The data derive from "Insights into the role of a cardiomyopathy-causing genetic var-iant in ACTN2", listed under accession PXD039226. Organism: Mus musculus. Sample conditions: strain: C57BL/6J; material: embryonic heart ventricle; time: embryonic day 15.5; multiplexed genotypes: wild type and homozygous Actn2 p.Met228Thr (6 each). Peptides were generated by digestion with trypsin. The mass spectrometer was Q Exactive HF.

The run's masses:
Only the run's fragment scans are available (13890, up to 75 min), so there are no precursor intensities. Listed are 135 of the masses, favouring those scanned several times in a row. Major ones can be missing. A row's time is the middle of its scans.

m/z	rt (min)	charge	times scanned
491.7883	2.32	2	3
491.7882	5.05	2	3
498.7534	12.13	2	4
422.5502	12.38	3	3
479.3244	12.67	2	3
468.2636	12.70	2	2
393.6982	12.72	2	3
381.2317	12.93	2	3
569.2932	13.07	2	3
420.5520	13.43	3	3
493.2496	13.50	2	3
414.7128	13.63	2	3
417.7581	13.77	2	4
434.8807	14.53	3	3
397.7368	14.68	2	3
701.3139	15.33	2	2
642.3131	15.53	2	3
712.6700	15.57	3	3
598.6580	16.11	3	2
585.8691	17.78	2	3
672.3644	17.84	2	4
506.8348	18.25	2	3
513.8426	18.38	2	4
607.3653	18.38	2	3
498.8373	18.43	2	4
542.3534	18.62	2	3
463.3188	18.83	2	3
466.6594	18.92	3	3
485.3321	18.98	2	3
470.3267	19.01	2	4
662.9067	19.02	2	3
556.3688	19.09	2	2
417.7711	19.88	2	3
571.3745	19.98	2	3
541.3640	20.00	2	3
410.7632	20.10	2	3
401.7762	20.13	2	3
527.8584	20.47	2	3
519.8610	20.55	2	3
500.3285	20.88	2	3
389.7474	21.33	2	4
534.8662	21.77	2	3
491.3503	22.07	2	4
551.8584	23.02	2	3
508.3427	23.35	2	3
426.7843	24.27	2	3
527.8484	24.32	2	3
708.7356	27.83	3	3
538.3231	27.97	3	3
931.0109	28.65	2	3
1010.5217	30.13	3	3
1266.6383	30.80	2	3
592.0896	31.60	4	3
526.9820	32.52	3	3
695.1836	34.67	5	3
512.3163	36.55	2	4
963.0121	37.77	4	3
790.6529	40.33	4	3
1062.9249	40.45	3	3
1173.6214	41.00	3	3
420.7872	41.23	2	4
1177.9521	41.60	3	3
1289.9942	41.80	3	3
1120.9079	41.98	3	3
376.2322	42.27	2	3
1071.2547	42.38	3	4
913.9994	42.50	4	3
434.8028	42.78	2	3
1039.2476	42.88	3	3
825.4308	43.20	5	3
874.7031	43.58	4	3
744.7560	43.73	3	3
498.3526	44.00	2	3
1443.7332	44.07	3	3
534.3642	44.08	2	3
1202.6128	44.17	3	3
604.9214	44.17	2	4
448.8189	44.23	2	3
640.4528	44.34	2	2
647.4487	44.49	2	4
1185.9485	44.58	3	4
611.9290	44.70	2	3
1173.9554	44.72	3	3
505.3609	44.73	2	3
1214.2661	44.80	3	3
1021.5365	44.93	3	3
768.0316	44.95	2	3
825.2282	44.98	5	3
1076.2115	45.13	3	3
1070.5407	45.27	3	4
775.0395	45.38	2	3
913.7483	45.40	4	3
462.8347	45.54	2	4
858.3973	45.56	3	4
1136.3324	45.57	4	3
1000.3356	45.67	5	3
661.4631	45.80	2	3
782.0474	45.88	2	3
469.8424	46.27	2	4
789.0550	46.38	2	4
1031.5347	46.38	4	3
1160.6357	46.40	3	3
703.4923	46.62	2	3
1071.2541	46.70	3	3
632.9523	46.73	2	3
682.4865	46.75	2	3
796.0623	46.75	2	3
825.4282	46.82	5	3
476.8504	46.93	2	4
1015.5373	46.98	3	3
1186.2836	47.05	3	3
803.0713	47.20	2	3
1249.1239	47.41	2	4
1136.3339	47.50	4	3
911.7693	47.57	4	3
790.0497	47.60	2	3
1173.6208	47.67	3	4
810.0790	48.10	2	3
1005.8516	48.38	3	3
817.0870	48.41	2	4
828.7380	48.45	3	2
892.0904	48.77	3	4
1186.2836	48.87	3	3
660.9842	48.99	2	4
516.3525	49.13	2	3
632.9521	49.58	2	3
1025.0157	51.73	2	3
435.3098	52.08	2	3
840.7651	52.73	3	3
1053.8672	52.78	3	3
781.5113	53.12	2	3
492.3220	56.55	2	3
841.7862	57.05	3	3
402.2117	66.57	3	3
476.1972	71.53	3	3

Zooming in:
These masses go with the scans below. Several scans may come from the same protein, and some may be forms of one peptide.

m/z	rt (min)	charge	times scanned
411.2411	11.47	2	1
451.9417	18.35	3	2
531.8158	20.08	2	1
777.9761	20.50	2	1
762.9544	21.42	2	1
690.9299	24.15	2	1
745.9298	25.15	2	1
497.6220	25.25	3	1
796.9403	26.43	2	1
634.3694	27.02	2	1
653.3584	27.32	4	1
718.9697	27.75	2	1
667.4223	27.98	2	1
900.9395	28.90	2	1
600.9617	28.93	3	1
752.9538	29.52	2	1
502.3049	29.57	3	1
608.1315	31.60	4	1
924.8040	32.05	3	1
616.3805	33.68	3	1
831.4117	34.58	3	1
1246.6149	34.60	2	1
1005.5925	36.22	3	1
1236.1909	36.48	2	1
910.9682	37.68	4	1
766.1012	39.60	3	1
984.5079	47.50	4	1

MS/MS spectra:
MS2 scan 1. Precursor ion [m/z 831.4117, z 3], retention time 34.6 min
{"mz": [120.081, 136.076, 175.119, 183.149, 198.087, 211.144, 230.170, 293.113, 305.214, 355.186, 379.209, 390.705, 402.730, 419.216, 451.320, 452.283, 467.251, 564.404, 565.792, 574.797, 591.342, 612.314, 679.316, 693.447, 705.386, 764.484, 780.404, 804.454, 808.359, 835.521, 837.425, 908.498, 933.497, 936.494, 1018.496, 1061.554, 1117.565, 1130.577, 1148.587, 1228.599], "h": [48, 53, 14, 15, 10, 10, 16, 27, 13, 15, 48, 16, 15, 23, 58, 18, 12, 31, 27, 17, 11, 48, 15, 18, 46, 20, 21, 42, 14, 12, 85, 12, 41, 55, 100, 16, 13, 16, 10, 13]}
Putative IDs:
  (+304.21)-FC(+57.02)PAGVYEFVPLEQGDGFR (confidence 99%)
Protein: Electron transfer flavoprotein-ubiquinone oxidoreductase, mitochondrial (Etfdh, Q921G7)
Annotation:
| m/z | ion |
|---|---|
| 175.119 | y1 |
| 379.209 | y3 |
| 679.316 | y6 |
| 808.359 | y7 |
| 1018.496 | y9 |
| 1117.565 | y10 |
| 452.283 | b1 |
| 612.314 | b2 |
| 780.404 | b4 |
| 837.425 | b5 |
| 936.494 | b6 |
| 1228.599 | b8 |
| 908.498 | a6 |
| 183.149 | int. PL-28 |
| 211.144 | int. PL |
| 293.113 | int. YE |
| 120.081 | immonium F |
| 136.076 | immonium Y |
| 305.214 | intact tag |
Further peaks fit a co-eluting peptide: (+304.21)-NATNVEQSFMTMAAEIK(+304.21) [z=3] - y1 451.320, y2 564.404, b3 591.342, y3 693.447, b4 705.386, y4 764.484, b5 804.454, y5 835.521, b6 933.497, b7 1061.554, b8 1148.587

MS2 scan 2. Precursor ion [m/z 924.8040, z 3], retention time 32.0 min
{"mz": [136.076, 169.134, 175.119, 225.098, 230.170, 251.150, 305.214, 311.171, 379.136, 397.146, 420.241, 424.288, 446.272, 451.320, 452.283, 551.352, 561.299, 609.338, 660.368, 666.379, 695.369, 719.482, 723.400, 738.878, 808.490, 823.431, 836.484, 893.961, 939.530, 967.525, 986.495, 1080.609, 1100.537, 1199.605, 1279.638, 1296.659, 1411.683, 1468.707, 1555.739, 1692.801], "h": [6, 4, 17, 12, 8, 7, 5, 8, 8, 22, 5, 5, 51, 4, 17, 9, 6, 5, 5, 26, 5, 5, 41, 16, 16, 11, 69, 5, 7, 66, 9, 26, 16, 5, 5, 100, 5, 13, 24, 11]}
Putative IDs:
  (+304.21)-FVDGLMIHSGDPVNYYVDTAVR (confidence 99%)
Protein: Small ribosomal subunit protein uS3 (Rps3, P62908)
Annotation:
| m/z | ion |
|---|---|
| 175.119 | y1 |
| 446.272 | y4 |
| 561.299 | y5 |
| 660.368 | y6 |
| 823.431 | y7 |
| 986.495 | y8 |
| 1100.537 | y9 |
| 1199.605 | y10 |
| 1296.659 | y11 |
| 1411.683 | y12 |
| 1468.707 | y13 |
| 1555.739 | y14 |
| 1692.801 | y15 |
| 452.283 | b1 |
| 551.352 | b2 |
| 666.379 | b3 |
| 723.400 | b4 |
| 836.484 | b5 |
| 967.525 | b6 |
| 1080.609 | b7 |
| 609.338 | b8^2 |
| 738.878 | b11^2 |
| 893.961 | b14^2 |
| 1279.638 | y11-17 |
| 424.288 | a1 |
| 808.490 | a5 |
| 939.530 | a6 |
| 225.098 | int. HS |
| 251.150 | int. IH |
| 311.171 | int. PVN |
| 397.146 | int. HSGD |
| 136.076 | immonium Y |
| 305.214 | intact tag |

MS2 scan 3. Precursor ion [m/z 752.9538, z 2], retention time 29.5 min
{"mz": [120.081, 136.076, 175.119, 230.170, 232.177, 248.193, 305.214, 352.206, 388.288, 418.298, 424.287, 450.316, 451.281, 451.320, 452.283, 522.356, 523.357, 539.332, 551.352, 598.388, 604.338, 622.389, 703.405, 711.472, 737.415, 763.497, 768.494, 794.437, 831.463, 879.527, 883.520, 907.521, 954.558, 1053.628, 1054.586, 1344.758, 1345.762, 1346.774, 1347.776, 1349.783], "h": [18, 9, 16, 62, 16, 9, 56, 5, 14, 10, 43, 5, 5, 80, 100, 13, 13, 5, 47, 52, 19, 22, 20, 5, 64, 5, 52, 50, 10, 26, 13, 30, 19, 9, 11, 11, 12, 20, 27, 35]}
Putative IDs:
  (+304.21)-FVADGIFK(+304.21) (confidence 99%)
Protein: Small ribosomal subunit protein uS3 (Rps3, P62908)
Annotation:
| m/z | ion |
|---|---|
| 451.320 | y1 |
| 598.388 | y2 |
| 711.472 | y3 |
| 768.494 | y4 |
| 883.520 | y5 |
| 954.558 | y6 |
| 1053.628 | y7 |
| 452.283 | b1 |
| 551.352 | b2 |
| 622.389 | b3 |
| 737.415 | b4 |
| 794.437 | b5 |
| 907.521 | b6 |
| 1054.586 | b7 |
| 424.287 | a1 |
| 523.357 | a2 |
| 879.527 | a6 |
| 120.081 | immonium F |
| 305.214 | intact tag |
Further peaks fit a co-eluting peptide: (+304.21)-GQNVQQVSYAIGALAK(+304.21) [z=3] - y2 522.356, b3 604.338, b4 703.405, y5 763.497, b5 831.463

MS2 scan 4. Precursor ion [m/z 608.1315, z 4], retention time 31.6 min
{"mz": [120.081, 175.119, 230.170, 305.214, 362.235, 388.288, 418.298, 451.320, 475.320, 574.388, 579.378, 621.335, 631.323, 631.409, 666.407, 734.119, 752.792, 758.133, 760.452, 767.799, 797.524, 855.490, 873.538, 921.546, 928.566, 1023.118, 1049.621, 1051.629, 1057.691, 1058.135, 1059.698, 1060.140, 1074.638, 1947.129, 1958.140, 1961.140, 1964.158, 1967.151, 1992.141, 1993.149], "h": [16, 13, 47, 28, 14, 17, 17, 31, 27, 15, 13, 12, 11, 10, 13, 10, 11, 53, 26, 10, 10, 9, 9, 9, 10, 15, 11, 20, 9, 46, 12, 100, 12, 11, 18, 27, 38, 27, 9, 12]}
Putative IDs:
  (+304.21)-GLVGEIIK(+304.21)RFEQK(+304.21) (confidence 99%)
Protein: Nucleoside diphosphate kinase B (Nme2, Q01768) (or a close relative)
Annotation:
| m/z | ion |
|---|---|
| 451.320 | y1 |
| 579.378 | y2 |
| 855.490 | y4 |
| 928.566 | y10^2 |
| 362.235 | b1 |
| 475.320 | b2 |
| 574.388 | b3 |
| 631.409 | b4 |
| 760.452 | b5 |
| 873.538 | b6 |
| 120.081 | immonium F |
| 305.214 | intact tag |

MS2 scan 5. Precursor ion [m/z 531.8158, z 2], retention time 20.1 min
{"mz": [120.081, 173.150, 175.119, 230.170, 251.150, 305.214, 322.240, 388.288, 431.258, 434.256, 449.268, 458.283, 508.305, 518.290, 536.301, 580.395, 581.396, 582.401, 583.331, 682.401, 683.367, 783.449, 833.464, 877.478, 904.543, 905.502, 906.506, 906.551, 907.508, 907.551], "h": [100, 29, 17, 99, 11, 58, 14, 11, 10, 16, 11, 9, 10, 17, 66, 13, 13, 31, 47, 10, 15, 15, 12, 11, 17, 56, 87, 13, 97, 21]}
Putative IDs: no confident match
A peptide near this m/z would explain some peaks: (+304.21)-GSSFQTVSALHR [z=3] - y1 175.119, b2 449.268, b3 536.301, y5 583.331, y6 682.401, b4 683.367, y7 783.449

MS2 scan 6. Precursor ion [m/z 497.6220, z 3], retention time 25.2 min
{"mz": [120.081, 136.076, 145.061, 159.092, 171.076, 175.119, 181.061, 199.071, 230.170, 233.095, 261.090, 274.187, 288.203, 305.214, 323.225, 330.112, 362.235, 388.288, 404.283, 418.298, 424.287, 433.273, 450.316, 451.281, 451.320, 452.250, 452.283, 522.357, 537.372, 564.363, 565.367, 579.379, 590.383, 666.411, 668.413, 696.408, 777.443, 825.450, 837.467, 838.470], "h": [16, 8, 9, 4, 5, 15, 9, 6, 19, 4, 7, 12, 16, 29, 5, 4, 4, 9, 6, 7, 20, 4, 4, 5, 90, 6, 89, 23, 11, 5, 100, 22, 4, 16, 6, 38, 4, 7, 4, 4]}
Putative IDs:
  (+304.21)-FIMESGAK(+304.21) (confidence 99%)
Protein: Small ribosomal subunit protein uS3 (Rps3, P62908)
Annotation:
| m/z | ion |
|---|---|
| 451.320 | y1 |
| 522.357 | y2 |
| 579.379 | y3 |
| 666.411 | y4 |
| 452.283 | b1 |
| 565.367 | b2 |
| 696.408 | b3 |
| 825.450 | b4 |
| 777.443 | y5-18 |
| 424.287 | a1 |
| 537.372 | a2 |
| 668.413 | a3 |
| 145.061 | int. SG |
| 233.095 | int. ME-28 |
| 261.090 | int. ME |
| 120.081 | immonium F |
| 305.214 | intact tag |

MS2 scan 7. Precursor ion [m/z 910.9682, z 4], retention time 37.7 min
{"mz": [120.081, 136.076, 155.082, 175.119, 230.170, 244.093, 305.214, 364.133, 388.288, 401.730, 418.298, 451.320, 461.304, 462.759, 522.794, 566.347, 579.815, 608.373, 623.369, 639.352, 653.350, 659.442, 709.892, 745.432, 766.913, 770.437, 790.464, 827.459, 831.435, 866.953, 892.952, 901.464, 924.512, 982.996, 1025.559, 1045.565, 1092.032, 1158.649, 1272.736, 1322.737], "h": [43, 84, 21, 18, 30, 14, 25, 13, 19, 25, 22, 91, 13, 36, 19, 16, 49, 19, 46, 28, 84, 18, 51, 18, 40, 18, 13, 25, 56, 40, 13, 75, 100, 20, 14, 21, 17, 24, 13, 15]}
Putative IDs:
  (+304.21)-GVFHGIENFINEASYMSILGMTPGFGDK(+304.21) with an M+1 precursor (confidence 99%)
Protein: Glutamate dehydrogenase 1, mitochondrial (Glud1, P26443)
Annotation:
| m/z | ion |
|---|---|
| 451.320 | y1 |
| 566.347 | y2 |
| 623.369 | y3 |
| 770.437 | y4 |
| 827.459 | y5 |
| 924.512 | y6 |
| 462.759 | y6^2 |
| 1025.559 | y7 |
| 461.304 | b2 |
| 608.373 | b3 |
| 745.432 | b4 |
| 401.730 | b5^2 |
| 522.794 | b7^2 |
| 579.815 | b8^2 |
| 653.350 | b9^2 |
| 709.892 | b10^2 |
| 766.913 | b11^2 |
| 831.435 | b12^2 |
| 866.953 | b13^2 |
| 901.464 | b14-18^2 |
| 982.996 | b15-18^2 |
| 1092.032 | b17-18^2 |
| 155.082 | int. PG |
| 244.093 | int. EN |
| 120.081 | immonium F |
| 136.076 | immonium Y |
| 305.214 | intact tag |

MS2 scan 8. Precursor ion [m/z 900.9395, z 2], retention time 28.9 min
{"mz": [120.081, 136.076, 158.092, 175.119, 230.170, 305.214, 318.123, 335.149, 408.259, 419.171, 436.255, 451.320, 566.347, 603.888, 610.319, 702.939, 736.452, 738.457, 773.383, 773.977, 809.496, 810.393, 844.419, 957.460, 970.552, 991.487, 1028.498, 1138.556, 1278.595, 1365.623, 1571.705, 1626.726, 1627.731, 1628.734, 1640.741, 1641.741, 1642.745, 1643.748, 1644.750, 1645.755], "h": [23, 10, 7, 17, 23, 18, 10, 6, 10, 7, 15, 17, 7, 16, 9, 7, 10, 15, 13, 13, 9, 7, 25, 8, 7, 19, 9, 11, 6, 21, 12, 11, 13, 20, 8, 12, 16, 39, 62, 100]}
Putative IDs:
  (+304.21)-MSSYAFFVQTC(+57.02)R (confidence 99%)
Protein: High mobility group protein B1 (Hmgb1, P63158) (or a close relative)
Annotation:
| m/z | ion |
|---|---|
| 175.119 | y1 |
| 335.149 | y2 |
| 810.393 | y6 |
| 957.460 | y7 |
| 1028.498 | y8 |
| 1278.595 | y10 |
| 1365.623 | y11 |
| 436.255 | b1 |
| 610.319 | b3 |
| 773.383 | b4 |
| 844.419 | b5 |
| 991.487 | b6 |
| 1138.556 | b7 |
| 158.092 | y1-17 |
| 318.123 | y2-17 |
| 419.171 | y3-17 |
| 408.259 | a1 |
| 120.081 | immonium F |
| 136.076 | immonium Y |
| 305.214 | intact tag |

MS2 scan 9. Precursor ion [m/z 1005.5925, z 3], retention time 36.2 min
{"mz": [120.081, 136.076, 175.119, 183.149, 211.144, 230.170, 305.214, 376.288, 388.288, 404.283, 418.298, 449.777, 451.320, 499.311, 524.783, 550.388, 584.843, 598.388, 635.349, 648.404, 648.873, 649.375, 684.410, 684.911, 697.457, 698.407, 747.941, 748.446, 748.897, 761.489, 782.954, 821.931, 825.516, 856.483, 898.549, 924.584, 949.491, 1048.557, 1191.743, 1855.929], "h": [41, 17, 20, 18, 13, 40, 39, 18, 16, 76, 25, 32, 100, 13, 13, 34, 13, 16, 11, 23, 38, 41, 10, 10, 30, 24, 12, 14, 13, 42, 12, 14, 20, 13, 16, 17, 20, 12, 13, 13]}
Putative IDs:
  (+304.21)-VPFIHVGNQVVSELGPIVQFVK(+304.21) (confidence 99%)
Protein: Metaxin-2 (Mtx2, O88441)
Annotation:
| m/z | ion |
|---|---|
| 451.320 | y1 |
| 550.388 | y2 |
| 697.457 | y3 |
| 825.516 | y4 |
| 924.584 | y5 |
| 1191.743 | y8 |
| 404.283 | b1 |
| 648.404 | b3 |
| 761.489 | b4 |
| 898.549 | b5 |
| 449.777 | b5^2 |
| 499.311 | b6^2 |
| 584.843 | b8^2 |
| 648.873 | b9^2 |
| 698.407 | b10^2 |
| 747.941 | b11^2 |
| 376.288 | a1 |
| 183.149 | int. PI-28 |
| 211.144 | int. PI |
| 684.410 | int. PIVQFV |
| 120.081 | immonium F |
| 305.214 | intact tag |
| 649.375 | b9^2 isotope |
| 748.446 | b11^2 isotope |

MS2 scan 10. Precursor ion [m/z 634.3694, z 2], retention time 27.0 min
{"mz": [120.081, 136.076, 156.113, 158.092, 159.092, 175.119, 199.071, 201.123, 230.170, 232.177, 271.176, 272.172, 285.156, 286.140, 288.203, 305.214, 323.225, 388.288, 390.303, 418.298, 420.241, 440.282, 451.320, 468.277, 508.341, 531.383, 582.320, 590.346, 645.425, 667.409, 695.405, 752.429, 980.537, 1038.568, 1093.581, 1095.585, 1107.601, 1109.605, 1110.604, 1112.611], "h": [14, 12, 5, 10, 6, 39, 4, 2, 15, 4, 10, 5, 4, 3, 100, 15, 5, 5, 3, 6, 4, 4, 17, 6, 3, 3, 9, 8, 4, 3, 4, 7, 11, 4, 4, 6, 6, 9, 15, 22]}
Putative IDs:
  (+304.21)-YNLGLDLR (confidence 99%)
Protein: Glutamate dehydrogenase 1, mitochondrial (Glud1, P26443)
Annotation:
| m/z | ion |
|---|---|
| 175.119 | y1 |
| 288.203 | y2 |
| 468.277 | b1 |
| 582.320 | b2 |
| 695.405 | b3 |
| 752.429 | b4 |
| 980.537 | b6 |
| 158.092 | y1-17 |
| 271.176 | y2-17 |
| 440.282 | a1 |
| 667.409 | a3 |
| 285.156 | int. NLG |
| 286.140 | int. GLD |
| 136.076 | immonium Y |
| 305.214 | intact tag |

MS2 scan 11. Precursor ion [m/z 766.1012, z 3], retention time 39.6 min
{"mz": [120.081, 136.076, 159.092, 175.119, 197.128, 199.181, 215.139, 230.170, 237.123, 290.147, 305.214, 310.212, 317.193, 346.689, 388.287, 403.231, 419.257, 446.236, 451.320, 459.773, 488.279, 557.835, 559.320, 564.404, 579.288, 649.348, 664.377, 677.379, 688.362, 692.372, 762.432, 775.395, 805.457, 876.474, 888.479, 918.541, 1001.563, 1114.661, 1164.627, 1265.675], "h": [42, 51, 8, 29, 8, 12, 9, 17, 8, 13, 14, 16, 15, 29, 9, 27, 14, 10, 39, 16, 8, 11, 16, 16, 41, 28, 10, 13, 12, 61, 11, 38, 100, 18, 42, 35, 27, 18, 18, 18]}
Putative IDs:
  (+304.21)-NC(+57.02)LLLLTYLISELEAAR (confidence 99%)
Protein: Protein FAM98A (Fam98a, Q3TJZ6)
Annotation:
| m/z | ion |
|---|---|
| 175.119 | y1 |
| 317.193 | y3 |
| 446.236 | y4 |
| 559.320 | y5 |
| 688.362 | y6 |
| 775.395 | y7 |
| 888.479 | y8 |
| 1001.563 | y9 |
| 1164.627 | y10 |
| 1265.675 | y11 |
| 419.257 | b1 |
| 579.288 | b2 |
| 692.372 | b3 |
| 805.457 | b4 |
| 918.541 | b5 |
| 1114.661 | b7-18 |
| 664.377 | a3 |
| 197.128 | int. LT-18 |
| 215.139 | int. LT |
| 136.076 | immonium Y |
| 305.214 | intact tag |

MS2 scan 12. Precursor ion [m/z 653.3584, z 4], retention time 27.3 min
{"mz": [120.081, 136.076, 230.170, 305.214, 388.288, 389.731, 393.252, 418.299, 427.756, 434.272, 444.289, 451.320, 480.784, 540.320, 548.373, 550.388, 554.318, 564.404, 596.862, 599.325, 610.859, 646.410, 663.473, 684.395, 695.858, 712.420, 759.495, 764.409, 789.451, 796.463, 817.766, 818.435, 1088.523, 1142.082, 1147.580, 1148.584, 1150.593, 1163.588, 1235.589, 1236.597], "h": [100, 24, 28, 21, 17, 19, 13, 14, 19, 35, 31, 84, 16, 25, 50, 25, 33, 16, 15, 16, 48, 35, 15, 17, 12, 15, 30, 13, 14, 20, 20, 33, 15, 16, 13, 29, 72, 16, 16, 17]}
Putative IDs:
  (+304.21)-RPPSAFFLFC(+57.02)SEYRPK(+304.21) (confidence 99%)
Protein: High mobility group protein B1 (Hmgb1, P63158)
Annotation:
| m/z | ion |
|---|---|
| 451.320 | y1 |
| 548.373 | y2 |
| 434.272 | y4^2 |
| 695.858 | y8^2 |
| 480.784 | b6^2 |
| 554.318 | b7^2 |
| 610.859 | b8^2 |
| 684.395 | b9^2 |
| 764.409 | b10^2 |
| 796.463 | b5-17 |
| 120.081 | immonium F |
| 136.076 | immonium Y |
| 305.214 | intact tag |

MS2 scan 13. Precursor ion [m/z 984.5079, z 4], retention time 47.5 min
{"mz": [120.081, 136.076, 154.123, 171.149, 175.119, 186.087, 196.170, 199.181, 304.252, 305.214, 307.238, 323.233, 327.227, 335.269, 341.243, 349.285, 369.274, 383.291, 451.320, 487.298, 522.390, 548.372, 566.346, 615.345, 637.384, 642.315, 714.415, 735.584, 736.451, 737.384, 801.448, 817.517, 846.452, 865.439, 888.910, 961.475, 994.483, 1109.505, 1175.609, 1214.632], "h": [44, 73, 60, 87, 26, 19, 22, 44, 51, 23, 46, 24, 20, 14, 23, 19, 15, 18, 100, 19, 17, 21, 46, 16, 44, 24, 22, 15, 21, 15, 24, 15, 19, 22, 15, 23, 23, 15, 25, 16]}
Putative IDs: no confident match

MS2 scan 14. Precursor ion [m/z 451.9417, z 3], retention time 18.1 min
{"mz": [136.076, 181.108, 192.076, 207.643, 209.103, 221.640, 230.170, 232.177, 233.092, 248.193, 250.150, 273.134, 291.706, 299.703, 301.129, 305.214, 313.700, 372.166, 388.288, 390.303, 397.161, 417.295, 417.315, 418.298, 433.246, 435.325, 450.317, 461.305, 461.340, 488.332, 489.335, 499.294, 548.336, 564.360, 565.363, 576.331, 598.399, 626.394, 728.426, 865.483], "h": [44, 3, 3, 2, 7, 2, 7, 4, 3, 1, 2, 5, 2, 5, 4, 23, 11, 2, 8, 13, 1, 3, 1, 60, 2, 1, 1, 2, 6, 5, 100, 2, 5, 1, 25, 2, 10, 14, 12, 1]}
Putative IDs:
  (+304.21)-AIGWGNK(+304.21) (confidence 70%)
Protein: Metaxin-2 (Mtx2, O88441), if the peptide is right
Annotation:
| m/z | ion |
|---|---|
| 565.363 | y2 |
| 865.483 | y5 |
| 433.246 | y5^2 |
| 489.335 | b2 |
| 548.336 | y2-17 |
| 461.340 | a2 |
| 301.129 | int. GWG |
| 305.214 | intact tag |

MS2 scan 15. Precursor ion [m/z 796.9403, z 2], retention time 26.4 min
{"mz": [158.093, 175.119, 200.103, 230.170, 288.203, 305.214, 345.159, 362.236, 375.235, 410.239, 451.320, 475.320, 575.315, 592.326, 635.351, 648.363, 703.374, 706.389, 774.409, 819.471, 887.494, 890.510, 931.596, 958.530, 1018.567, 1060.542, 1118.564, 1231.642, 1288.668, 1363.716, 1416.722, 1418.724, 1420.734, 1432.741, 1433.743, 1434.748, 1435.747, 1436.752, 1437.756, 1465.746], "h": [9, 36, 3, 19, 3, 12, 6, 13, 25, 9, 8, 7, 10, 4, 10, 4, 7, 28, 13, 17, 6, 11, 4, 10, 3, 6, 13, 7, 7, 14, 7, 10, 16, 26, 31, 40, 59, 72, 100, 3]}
Putative IDs:
  (+304.21)-GLC(+57.02)AIAQAESLR (confidence 99%)
Protein: Small ribosomal subunit protein uS3 (Rps3, P62908)
Annotation:
| m/z | ion |
|---|---|
| 175.119 | y1 |
| 288.203 | y2 |
| 375.235 | y3 |
| 575.315 | y5 |
| 703.374 | y6 |
| 774.409 | y7 |
| 887.494 | y8 |
| 958.530 | y9 |
| 1118.564 | y10 |
| 1231.642 | y11 |
| 362.236 | b1 |
| 475.320 | b2 |
| 635.351 | b3 |
| 706.389 | b4 |
| 819.471 | b5 |
| 890.510 | b6 |
| 1018.567 | b7 |
| 158.093 | y1-17 |
| 345.159 | int. LC(+57.02)A |
| 305.214 | intact tag |

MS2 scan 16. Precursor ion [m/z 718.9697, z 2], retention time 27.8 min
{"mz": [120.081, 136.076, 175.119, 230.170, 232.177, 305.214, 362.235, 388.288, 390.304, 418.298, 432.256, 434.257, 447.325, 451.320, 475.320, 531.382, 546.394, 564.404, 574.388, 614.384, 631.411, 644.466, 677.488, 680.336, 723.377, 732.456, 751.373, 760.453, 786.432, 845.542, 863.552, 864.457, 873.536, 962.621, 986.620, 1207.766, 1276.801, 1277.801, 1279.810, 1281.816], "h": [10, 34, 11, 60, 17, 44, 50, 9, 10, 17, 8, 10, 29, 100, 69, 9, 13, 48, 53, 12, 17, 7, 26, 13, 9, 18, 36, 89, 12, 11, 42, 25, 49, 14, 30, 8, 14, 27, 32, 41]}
Against scan 4, this peptide measures about 992.57 Da lighter. The peaks in common include scan 4's b1, b2, b3, b4, b5, b6 and y1.
Putative IDs:
  (+304.21)-GLVGEIIK(+304.21) (confidence 99%)
Protein: Nucleoside diphosphate kinase B (Nme2, Q01768) (or a close relative)
Annotation:
| m/z | ion |
|---|---|
| 451.320 | y1 |
| 564.404 | y2 |
| 677.488 | y3 |
| 863.552 | y5 |
| 962.621 | y6 |
| 362.235 | b1 |
| 475.320 | b2 |
| 574.388 | b3 |
| 631.411 | b4 |
| 760.453 | b5 |
| 873.536 | b6 |
| 986.620 | b7 |
| 845.542 | y5-18 |
| 447.325 | a2 |
| 546.394 | a3 |
| 732.456 | a5 |
| 305.214 | intact tag |
Further peaks fit a co-eluting peptide: (+304.21)-QSC(+57.02)ALYQTLGDYK(+304.21) [z=3] - y2 614.384, b3 680.336, b4 751.373, y4 786.432, b5 864.457

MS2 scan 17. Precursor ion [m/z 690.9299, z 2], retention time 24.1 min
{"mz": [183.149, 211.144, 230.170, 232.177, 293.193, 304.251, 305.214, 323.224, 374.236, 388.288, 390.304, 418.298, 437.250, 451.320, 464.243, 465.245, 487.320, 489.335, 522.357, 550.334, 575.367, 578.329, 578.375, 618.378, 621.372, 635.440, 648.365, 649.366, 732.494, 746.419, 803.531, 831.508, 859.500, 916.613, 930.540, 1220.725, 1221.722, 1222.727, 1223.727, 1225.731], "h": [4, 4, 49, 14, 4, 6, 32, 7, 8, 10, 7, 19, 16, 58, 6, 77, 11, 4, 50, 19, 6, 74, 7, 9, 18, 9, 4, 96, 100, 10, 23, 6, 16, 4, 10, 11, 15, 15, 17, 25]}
Putative IDs:
  (+304.21)-LAC(+57.02)PAIK(+304.21) (confidence 55%)
  (+304.21)-LAC(+57.02)APIK(+304.21) (confidence 15%)
These differ by one swap of neighbours.
Annotation (best match):
| m/z | ion |
|---|---|
| 451.320 | y1 |
| 635.440 | y3 |
| 732.494 | y4 |
| 418.298 | b1 |
| 489.335 | b2 |
| 649.366 | b3 |
| 746.419 | b4 |
| 930.540 | b6 |
| 390.304 | a1 |
| 621.372 | a3 |
| 305.214 | intact tag |

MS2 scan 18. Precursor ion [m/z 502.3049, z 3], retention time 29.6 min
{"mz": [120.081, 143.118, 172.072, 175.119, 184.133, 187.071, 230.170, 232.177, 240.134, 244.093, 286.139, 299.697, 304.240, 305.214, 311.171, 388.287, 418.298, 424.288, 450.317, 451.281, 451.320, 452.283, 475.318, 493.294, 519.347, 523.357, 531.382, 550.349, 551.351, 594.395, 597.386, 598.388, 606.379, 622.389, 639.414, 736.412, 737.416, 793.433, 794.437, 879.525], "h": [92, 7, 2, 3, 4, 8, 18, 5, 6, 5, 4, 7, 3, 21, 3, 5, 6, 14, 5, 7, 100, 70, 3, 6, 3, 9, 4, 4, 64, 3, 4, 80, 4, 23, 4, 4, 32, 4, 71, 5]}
Same neutral mass as scan 3, in a different charge state and at about the same time. The peaks in common include scan 3's b1, b2, b3, b4, b5, y1 and y2.
Putative IDs:
  (+304.21)-FVADGIFK(+304.21) (confidence 99%)
Protein: Small ribosomal subunit protein uS3 (Rps3, P62908)
Annotation:
| m/z | ion |
|---|---|
| 451.320 | y1 |
| 598.388 | y2 |
| 299.697 | y2^2 |
| 452.283 | b1 |
| 551.351 | b2 |
| 622.389 | b3 |
| 737.416 | b4 |
| 794.437 | b5 |
| 424.288 | a1 |
| 523.357 | a2 |
| 594.395 | a3 |
| 187.071 | int. AD |
| 244.093 | int. ADG |
| 286.139 | int. VAD |
| 120.081 | immonium F |
| 305.214 | intact tag |

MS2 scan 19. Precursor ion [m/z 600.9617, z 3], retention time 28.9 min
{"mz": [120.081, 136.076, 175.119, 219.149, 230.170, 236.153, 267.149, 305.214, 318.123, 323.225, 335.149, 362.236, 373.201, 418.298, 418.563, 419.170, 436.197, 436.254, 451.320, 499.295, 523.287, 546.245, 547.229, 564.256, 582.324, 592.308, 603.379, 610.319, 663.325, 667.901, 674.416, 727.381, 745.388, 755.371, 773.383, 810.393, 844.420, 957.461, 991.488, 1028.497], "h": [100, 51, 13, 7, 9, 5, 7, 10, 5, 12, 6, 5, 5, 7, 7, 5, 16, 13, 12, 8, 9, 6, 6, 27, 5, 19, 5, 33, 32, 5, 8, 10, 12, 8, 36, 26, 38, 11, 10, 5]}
Same neutral mass as scan 8, in a different charge state and at about the same time. The peaks in common include that scan's b4, b5, b6, y1, y2, y6, y7 and y8.
Putative IDs:
  (+304.21)-MSSYAFFVQTC(+57.02)R (confidence 99%)
Protein: High mobility group protein B1 (Hmgb1, P63158) (or a close relative)
Annotation:
| m/z | ion |
|---|---|
| 175.119 | y1 |
| 335.149 | y2 |
| 436.197 | y3 |
| 564.256 | y4 |
| 663.325 | y5 |
| 810.393 | y6 |
| 957.461 | y7 |
| 1028.497 | y8 |
| 436.254 | b1 |
| 523.287 | b2 |
| 610.319 | b3 |
| 773.383 | b4 |
| 844.420 | b5 |
| 991.488 | b6 |
| 318.123 | y2-17 |
| 419.170 | y3-17 |
| 546.245 | y4-18 |
| 547.229 | y4-17 |
| 592.308 | b3-18 |
| 755.371 | b4-18 |
| 582.324 | a3 |
| 745.388 | a4 |
| 120.081 | immonium F |
| 136.076 | immonium Y |
| 305.214 | intact tag |

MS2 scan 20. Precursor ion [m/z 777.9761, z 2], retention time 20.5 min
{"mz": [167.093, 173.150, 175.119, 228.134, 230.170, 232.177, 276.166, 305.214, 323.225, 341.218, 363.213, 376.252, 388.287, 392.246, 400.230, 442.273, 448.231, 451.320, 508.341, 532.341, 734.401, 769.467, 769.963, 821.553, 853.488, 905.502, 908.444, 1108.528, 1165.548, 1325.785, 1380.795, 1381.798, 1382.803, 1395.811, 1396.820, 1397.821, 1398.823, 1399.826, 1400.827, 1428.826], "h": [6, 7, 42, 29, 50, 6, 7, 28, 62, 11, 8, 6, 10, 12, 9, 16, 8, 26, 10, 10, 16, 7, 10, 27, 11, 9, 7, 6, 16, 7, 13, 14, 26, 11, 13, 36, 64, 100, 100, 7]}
Putative IDs:
  (+304.21)-SLNDITK(+304.21)R (confidence 90%)
Protein: ATP synthase peripheral stalk subunit OSCP, mitochondrial (Atp5po, Q9DB20)
Annotation:
| m/z | ion |
|---|---|
| 175.119 | y1 |
| 821.553 | y4 |
| 392.246 | b1 |
| 734.401 | b4 |
| 769.467 | p-17^2 |
| 305.214 | intact tag |
| 769.963 | p-17^2 isotope |

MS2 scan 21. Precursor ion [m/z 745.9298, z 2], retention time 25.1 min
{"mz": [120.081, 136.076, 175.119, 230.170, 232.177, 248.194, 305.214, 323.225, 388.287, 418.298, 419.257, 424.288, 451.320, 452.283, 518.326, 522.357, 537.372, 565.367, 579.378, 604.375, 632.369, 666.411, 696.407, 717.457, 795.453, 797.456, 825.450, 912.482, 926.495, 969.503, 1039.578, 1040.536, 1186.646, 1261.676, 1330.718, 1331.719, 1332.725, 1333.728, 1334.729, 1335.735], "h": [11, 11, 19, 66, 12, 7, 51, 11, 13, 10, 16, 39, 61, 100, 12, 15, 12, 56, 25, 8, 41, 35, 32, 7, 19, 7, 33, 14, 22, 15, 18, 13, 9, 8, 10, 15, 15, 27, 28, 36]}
Same neutral mass as scan 6, in a different charge state and at about the same time. Shared peaks include that scan's b1, b2, b3, b4, y1, y2, y3 and y4.
Putative IDs:
  (+304.21)-FIMESGAK(+304.21) (confidence 99%)
Protein: Small ribosomal subunit protein uS3 (Rps3, P62908)
Annotation:
| m/z | ion |
|---|---|
| 451.320 | y1 |
| 522.357 | y2 |
| 579.378 | y3 |
| 666.411 | y4 |
| 795.453 | y5 |
| 926.495 | y6 |
| 1039.578 | y7 |
| 452.283 | b1 |
| 565.367 | b2 |
| 696.407 | b3 |
| 825.450 | b4 |
| 912.482 | b5 |
| 969.503 | b6 |
| 1040.536 | b7 |
| 424.288 | a1 |
| 537.372 | a2 |
| 797.456 | a4 |
| 120.081 | immonium F |
| 305.214 | intact tag |

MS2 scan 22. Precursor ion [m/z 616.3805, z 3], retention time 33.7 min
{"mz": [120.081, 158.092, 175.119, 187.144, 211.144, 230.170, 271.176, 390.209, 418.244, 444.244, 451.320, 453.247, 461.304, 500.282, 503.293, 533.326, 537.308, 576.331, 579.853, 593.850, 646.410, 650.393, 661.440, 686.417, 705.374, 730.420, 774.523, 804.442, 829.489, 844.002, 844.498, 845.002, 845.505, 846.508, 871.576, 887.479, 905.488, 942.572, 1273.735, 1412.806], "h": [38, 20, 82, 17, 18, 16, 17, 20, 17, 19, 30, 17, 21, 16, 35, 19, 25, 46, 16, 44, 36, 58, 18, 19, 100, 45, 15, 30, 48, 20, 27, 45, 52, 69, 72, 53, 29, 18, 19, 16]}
Putative IDs:
  (+304.21)-LREC(+57.02)LPLIIFLR (confidence 99%)
Protein: Small ribosomal subunit protein eS4 (Rps4x, P62702)
Annotation:
| m/z | ion |
|---|---|
| 175.119 | y1 |
| 661.440 | y5 |
| 774.523 | y6 |
| 871.576 | y7 |
| 1273.735 | y10 |
| 537.308 | b6^2 |
| 593.850 | b7^2 |
| 650.393 | b8^2 |
| 158.092 | y1-17 |
| 271.176 | y2-17 |
| 418.244 | y3-17 |
| 1412.806 | y11-17 |
| 686.417 | b3-17 |
| 120.081 | immonium F |

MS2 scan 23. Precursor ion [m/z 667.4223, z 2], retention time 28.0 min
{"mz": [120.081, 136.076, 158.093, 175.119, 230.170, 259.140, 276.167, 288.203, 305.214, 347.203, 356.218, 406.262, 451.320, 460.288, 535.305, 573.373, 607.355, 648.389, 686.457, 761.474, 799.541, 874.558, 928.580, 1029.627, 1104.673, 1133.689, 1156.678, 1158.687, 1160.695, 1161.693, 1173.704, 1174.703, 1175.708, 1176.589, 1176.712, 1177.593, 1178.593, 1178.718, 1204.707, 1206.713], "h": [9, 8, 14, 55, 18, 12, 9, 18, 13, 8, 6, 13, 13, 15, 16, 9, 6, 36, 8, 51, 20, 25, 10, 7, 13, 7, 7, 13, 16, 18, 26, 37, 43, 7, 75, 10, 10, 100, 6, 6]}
Putative IDs:
  (+304.21)-TEIIILATR (confidence 99%)
Protein: Small ribosomal subunit protein uS3 (Rps3, P62908)
Annotation:
| m/z | ion |
|---|---|
| 175.119 | y1 |
| 276.167 | y2 |
| 347.203 | y3 |
| 460.288 | y4 |
| 573.373 | y5 |
| 686.457 | y6 |
| 799.541 | y7 |
| 928.580 | y8 |
| 406.262 | b1 |
| 535.305 | b2 |
| 648.389 | b3 |
| 761.474 | b4 |
| 874.558 | b5 |
| 158.093 | y1-17 |
| 259.140 | y2-17 |
| 356.218 | int. EII |
| 305.214 | intact tag |

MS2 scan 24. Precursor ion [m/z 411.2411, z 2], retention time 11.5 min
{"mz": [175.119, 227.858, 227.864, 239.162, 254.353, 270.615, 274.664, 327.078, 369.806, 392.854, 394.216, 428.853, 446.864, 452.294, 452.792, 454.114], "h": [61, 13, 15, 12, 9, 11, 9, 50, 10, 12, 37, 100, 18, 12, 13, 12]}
Putative IDs: unidentified

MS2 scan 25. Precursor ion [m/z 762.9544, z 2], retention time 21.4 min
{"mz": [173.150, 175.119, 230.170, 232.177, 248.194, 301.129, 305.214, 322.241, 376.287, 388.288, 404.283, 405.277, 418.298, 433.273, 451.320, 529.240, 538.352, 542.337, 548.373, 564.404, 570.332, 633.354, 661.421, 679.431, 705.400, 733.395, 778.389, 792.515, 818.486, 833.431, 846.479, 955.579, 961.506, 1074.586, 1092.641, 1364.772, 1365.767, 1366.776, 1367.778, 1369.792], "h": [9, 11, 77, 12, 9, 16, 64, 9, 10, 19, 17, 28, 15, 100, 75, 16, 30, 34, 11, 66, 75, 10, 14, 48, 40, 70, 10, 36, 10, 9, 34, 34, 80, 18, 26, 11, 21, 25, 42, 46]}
Putative IDs:
  (+304.21)-QHYIDLK(+304.21) (confidence 99%)
Protein: Nucleoside diphosphate kinase B (Nme2, Q01768)
Annotation:
| m/z | ion |
|---|---|
| 451.320 | y1 |
| 564.404 | y2 |
| 679.431 | y3 |
| 792.515 | y4 |
| 955.579 | y5 |
| 1092.641 | y6 |
| 433.273 | b1 |
| 570.332 | b2 |
| 733.395 | b3 |
| 846.479 | b4 |
| 961.506 | b5 |
| 1074.586 | b6 |
| 661.421 | y3-18 |
| 405.277 | a1 |
| 542.337 | a2 |
| 705.400 | a3 |
| 818.486 | a4 |
| 301.129 | int. HY |
| 529.240 | int. HYID |
| 305.214 | intact tag |

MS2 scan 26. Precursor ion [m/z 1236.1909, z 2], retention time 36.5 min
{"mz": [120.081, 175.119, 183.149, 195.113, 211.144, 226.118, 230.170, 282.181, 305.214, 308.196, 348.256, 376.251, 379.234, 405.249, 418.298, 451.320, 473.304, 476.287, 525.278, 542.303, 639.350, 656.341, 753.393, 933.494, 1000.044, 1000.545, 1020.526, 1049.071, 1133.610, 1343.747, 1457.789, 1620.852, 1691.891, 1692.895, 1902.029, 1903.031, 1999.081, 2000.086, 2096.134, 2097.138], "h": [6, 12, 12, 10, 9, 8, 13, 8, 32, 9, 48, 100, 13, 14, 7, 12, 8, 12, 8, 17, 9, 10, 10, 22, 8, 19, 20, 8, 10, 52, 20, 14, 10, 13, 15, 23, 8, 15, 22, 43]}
Putative IDs:
  (+304.21)-APPPIAYNPLLSPFFPQAAR (confidence 99%)
Protein: Synaptopodin 2-like protein (Synpo2l, Q8BWB1)
Annotation:
| m/z | ion |
|---|---|
| 175.119 | y1 |
| 542.303 | y5 |
| 933.494 | y8 |
| 1020.526 | y9 |
| 1133.610 | y10 |
| 1343.747 | y12 |
| 1457.789 | y13 |
| 1620.852 | y14 |
| 1691.891 | y15 |
| 1902.029 | y17 |
| 1999.081 | y18 |
| 1000.044 | y18^2 |
| 2096.134 | y19 |
| 376.251 | b1 |
| 473.304 | b2 |
| 525.278 | y5-17 |
| 348.256 | a1 |
| 183.149 | int. PI-28 |
| 195.113 | int. PP |
| 211.144 | int. PI |
| 226.118 | int. PQ |
| 282.181 | int. PIA |
| 308.196 | int. PPI |
| 379.234 | int. PPIA |
| 405.249 | int. PPPI |
| 476.287 | int. PPPIA |
| 639.350 | int. PPPIAY |
| 656.341 | int. PPIAYN |
| 120.081 | immonium F |
| 305.214 | intact tag |
| 1692.895 | y15 isotope |
| 1903.031 | y17 isotope |
| 2000.086 | y18 isotope |
| 2097.138 | y19 isotope |

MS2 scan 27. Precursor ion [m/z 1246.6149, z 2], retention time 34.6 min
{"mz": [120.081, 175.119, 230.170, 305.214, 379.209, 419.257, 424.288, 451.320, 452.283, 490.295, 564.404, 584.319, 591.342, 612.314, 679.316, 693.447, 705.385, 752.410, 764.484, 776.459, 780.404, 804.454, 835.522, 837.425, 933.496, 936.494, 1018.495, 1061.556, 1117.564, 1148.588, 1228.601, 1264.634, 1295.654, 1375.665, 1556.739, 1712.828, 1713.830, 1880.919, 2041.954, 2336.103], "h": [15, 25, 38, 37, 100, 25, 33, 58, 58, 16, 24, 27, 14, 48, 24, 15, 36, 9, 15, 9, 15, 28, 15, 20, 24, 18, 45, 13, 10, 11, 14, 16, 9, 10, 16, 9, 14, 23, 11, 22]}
The same neutral mass as scan 1, at another charge and at about the same time. Shared peaks include that scan's b5, b6, b8, y1, y3, y6, y9 and y10.
Putative IDs:
  (+304.21)-FC(+57.02)PAGVYEFVPLEQGDGFR (confidence 99%)
Protein: Electron transfer flavoprotein-ubiquinone oxidoreductase, mitochondrial (Etfdh, Q921G7)
Annotation:
| m/z | ion |
|---|---|
| 175.119 | y1 |
| 379.209 | y3 |
| 679.316 | y6 |
| 1018.495 | y9 |
| 1117.564 | y10 |
| 1264.634 | y11 |
| 1556.739 | y13 |
| 1712.828 | y15 |
| 1880.919 | y17 |
| 452.283 | b1 |
| 612.314 | b2 |
| 780.404 | b4 |
| 837.425 | b5 |
| 936.494 | b6 |
| 1228.601 | b8 |
| 1375.665 | b9 |
| 424.288 | a1 |
| 584.319 | a2 |
| 752.410 | a4 |
| 120.081 | immonium F |
| 305.214 | intact tag |
| 1713.830 | y15 isotope |

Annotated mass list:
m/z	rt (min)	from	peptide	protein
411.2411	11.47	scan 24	unknown	-
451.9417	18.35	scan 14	(+304.21)-AIGWGNK(+304.21) (uncertain)	Mtx2, if the peptide is right
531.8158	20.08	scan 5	unknown	-
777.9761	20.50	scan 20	(+304.21)-SLNDITK(+304.21)R	Atp5po
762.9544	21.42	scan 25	(+304.21)-QHYIDLK(+304.21)	Nme2
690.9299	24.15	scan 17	(+304.21)-LAC(+57.02)PAIK(+304.21) (uncertain)	-
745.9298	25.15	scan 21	(+304.21)-FIMESGAK(+304.21)	Rps3
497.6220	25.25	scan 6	(+304.21)-FIMESGAK(+304.21)	Rps3
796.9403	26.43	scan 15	(+304.21)-GLC(+57.02)AIAQAESLR	Rps3
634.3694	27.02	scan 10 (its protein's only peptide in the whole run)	(+304.21)-YNLGLDLR	Glud1 (rests on one peptide)
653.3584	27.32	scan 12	(+304.21)-RPPSAFFLFC(+57.02)SEYRPK(+304.21)	Hmgb1
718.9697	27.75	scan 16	(+304.21)-GLVGEIIK(+304.21)	Nme2 (or a close relative)
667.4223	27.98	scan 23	(+304.21)-TEIIILATR	Rps3
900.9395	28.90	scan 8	(+304.21)-MSSYAFFVQTC(+57.02)R	Hmgb1 (or a close relative)
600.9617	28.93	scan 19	(+304.21)-MSSYAFFVQTC(+57.02)R	Hmgb1 (or a close relative)
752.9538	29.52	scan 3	(+304.21)-FVADGIFK(+304.21)	Rps3
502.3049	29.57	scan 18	(+304.21)-FVADGIFK(+304.21)	Rps3
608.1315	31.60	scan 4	(+304.21)-GLVGEIIK(+304.21)RFEQK(+304.21)	Nme2 (or a close relative)
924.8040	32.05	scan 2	(+304.21)-FVDGLMIHSGDPVNYYVDTAVR	Rps3
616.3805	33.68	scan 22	(+304.21)-LREC(+57.02)LPLIIFLR	Rps4x
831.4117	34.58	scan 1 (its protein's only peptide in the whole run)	(+304.21)-FC(+57.02)PAGVYEFVPLEQGDGFR	Etfdh (rests on one peptide)
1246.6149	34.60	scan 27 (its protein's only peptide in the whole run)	(+304.21)-FC(+57.02)PAGVYEFVPLEQGDGFR	Etfdh (rests on one peptide)
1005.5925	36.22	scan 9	(+304.21)-VPFIHVGNQVVSELGPIVQFVK(+304.21)	Mtx2
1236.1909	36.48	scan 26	(+304.21)-APPPIAYNPLLSPFFPQAAR	Synpo2l
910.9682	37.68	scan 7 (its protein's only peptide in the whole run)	(+304.21)-GVFHGIENFINEASYMSILGMTPGFGDK(+304.21) with an M+1 precursor	Glud1 (rests on one peptide)
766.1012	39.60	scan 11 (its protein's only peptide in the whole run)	(+304.21)-NC(+57.02)LLLLTYLISELEAAR	Fam98a (rests on one peptide)
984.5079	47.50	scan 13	unknown	-

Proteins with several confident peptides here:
- Scans 2, 3, 6, 15, 18, 21 and 23: 5 peptides of Small ribosomal subunit protein uS3 (Rps3, P62908). These scans cover residues 11-18, 46-54, 95-106, 125-132 and 152-173 of its 243 residues.
- Scans 4, 16 and 25: 3 peptides of Nucleoside diphosphate kinase B (Nme2, Q01768). These scans cover residues 19-31 and 50-56 of its 152 residues. 2 of the peptides could also come from a close relative.
- Scans 7 and 10: 2 peptides of Glutamate dehydrogenase 1, mitochondrial (Glud1, P26443). These scans cover residues 275-302 and 528-535 of its 558 residues.
- Scans 8, 12 and 19: 2 peptides of High mobility group protein B1 (Hmgb1, P63158). These scans cover residues 13-24 and 97-112 of its 215 residues. 1 of the peptides could also come from a close relative.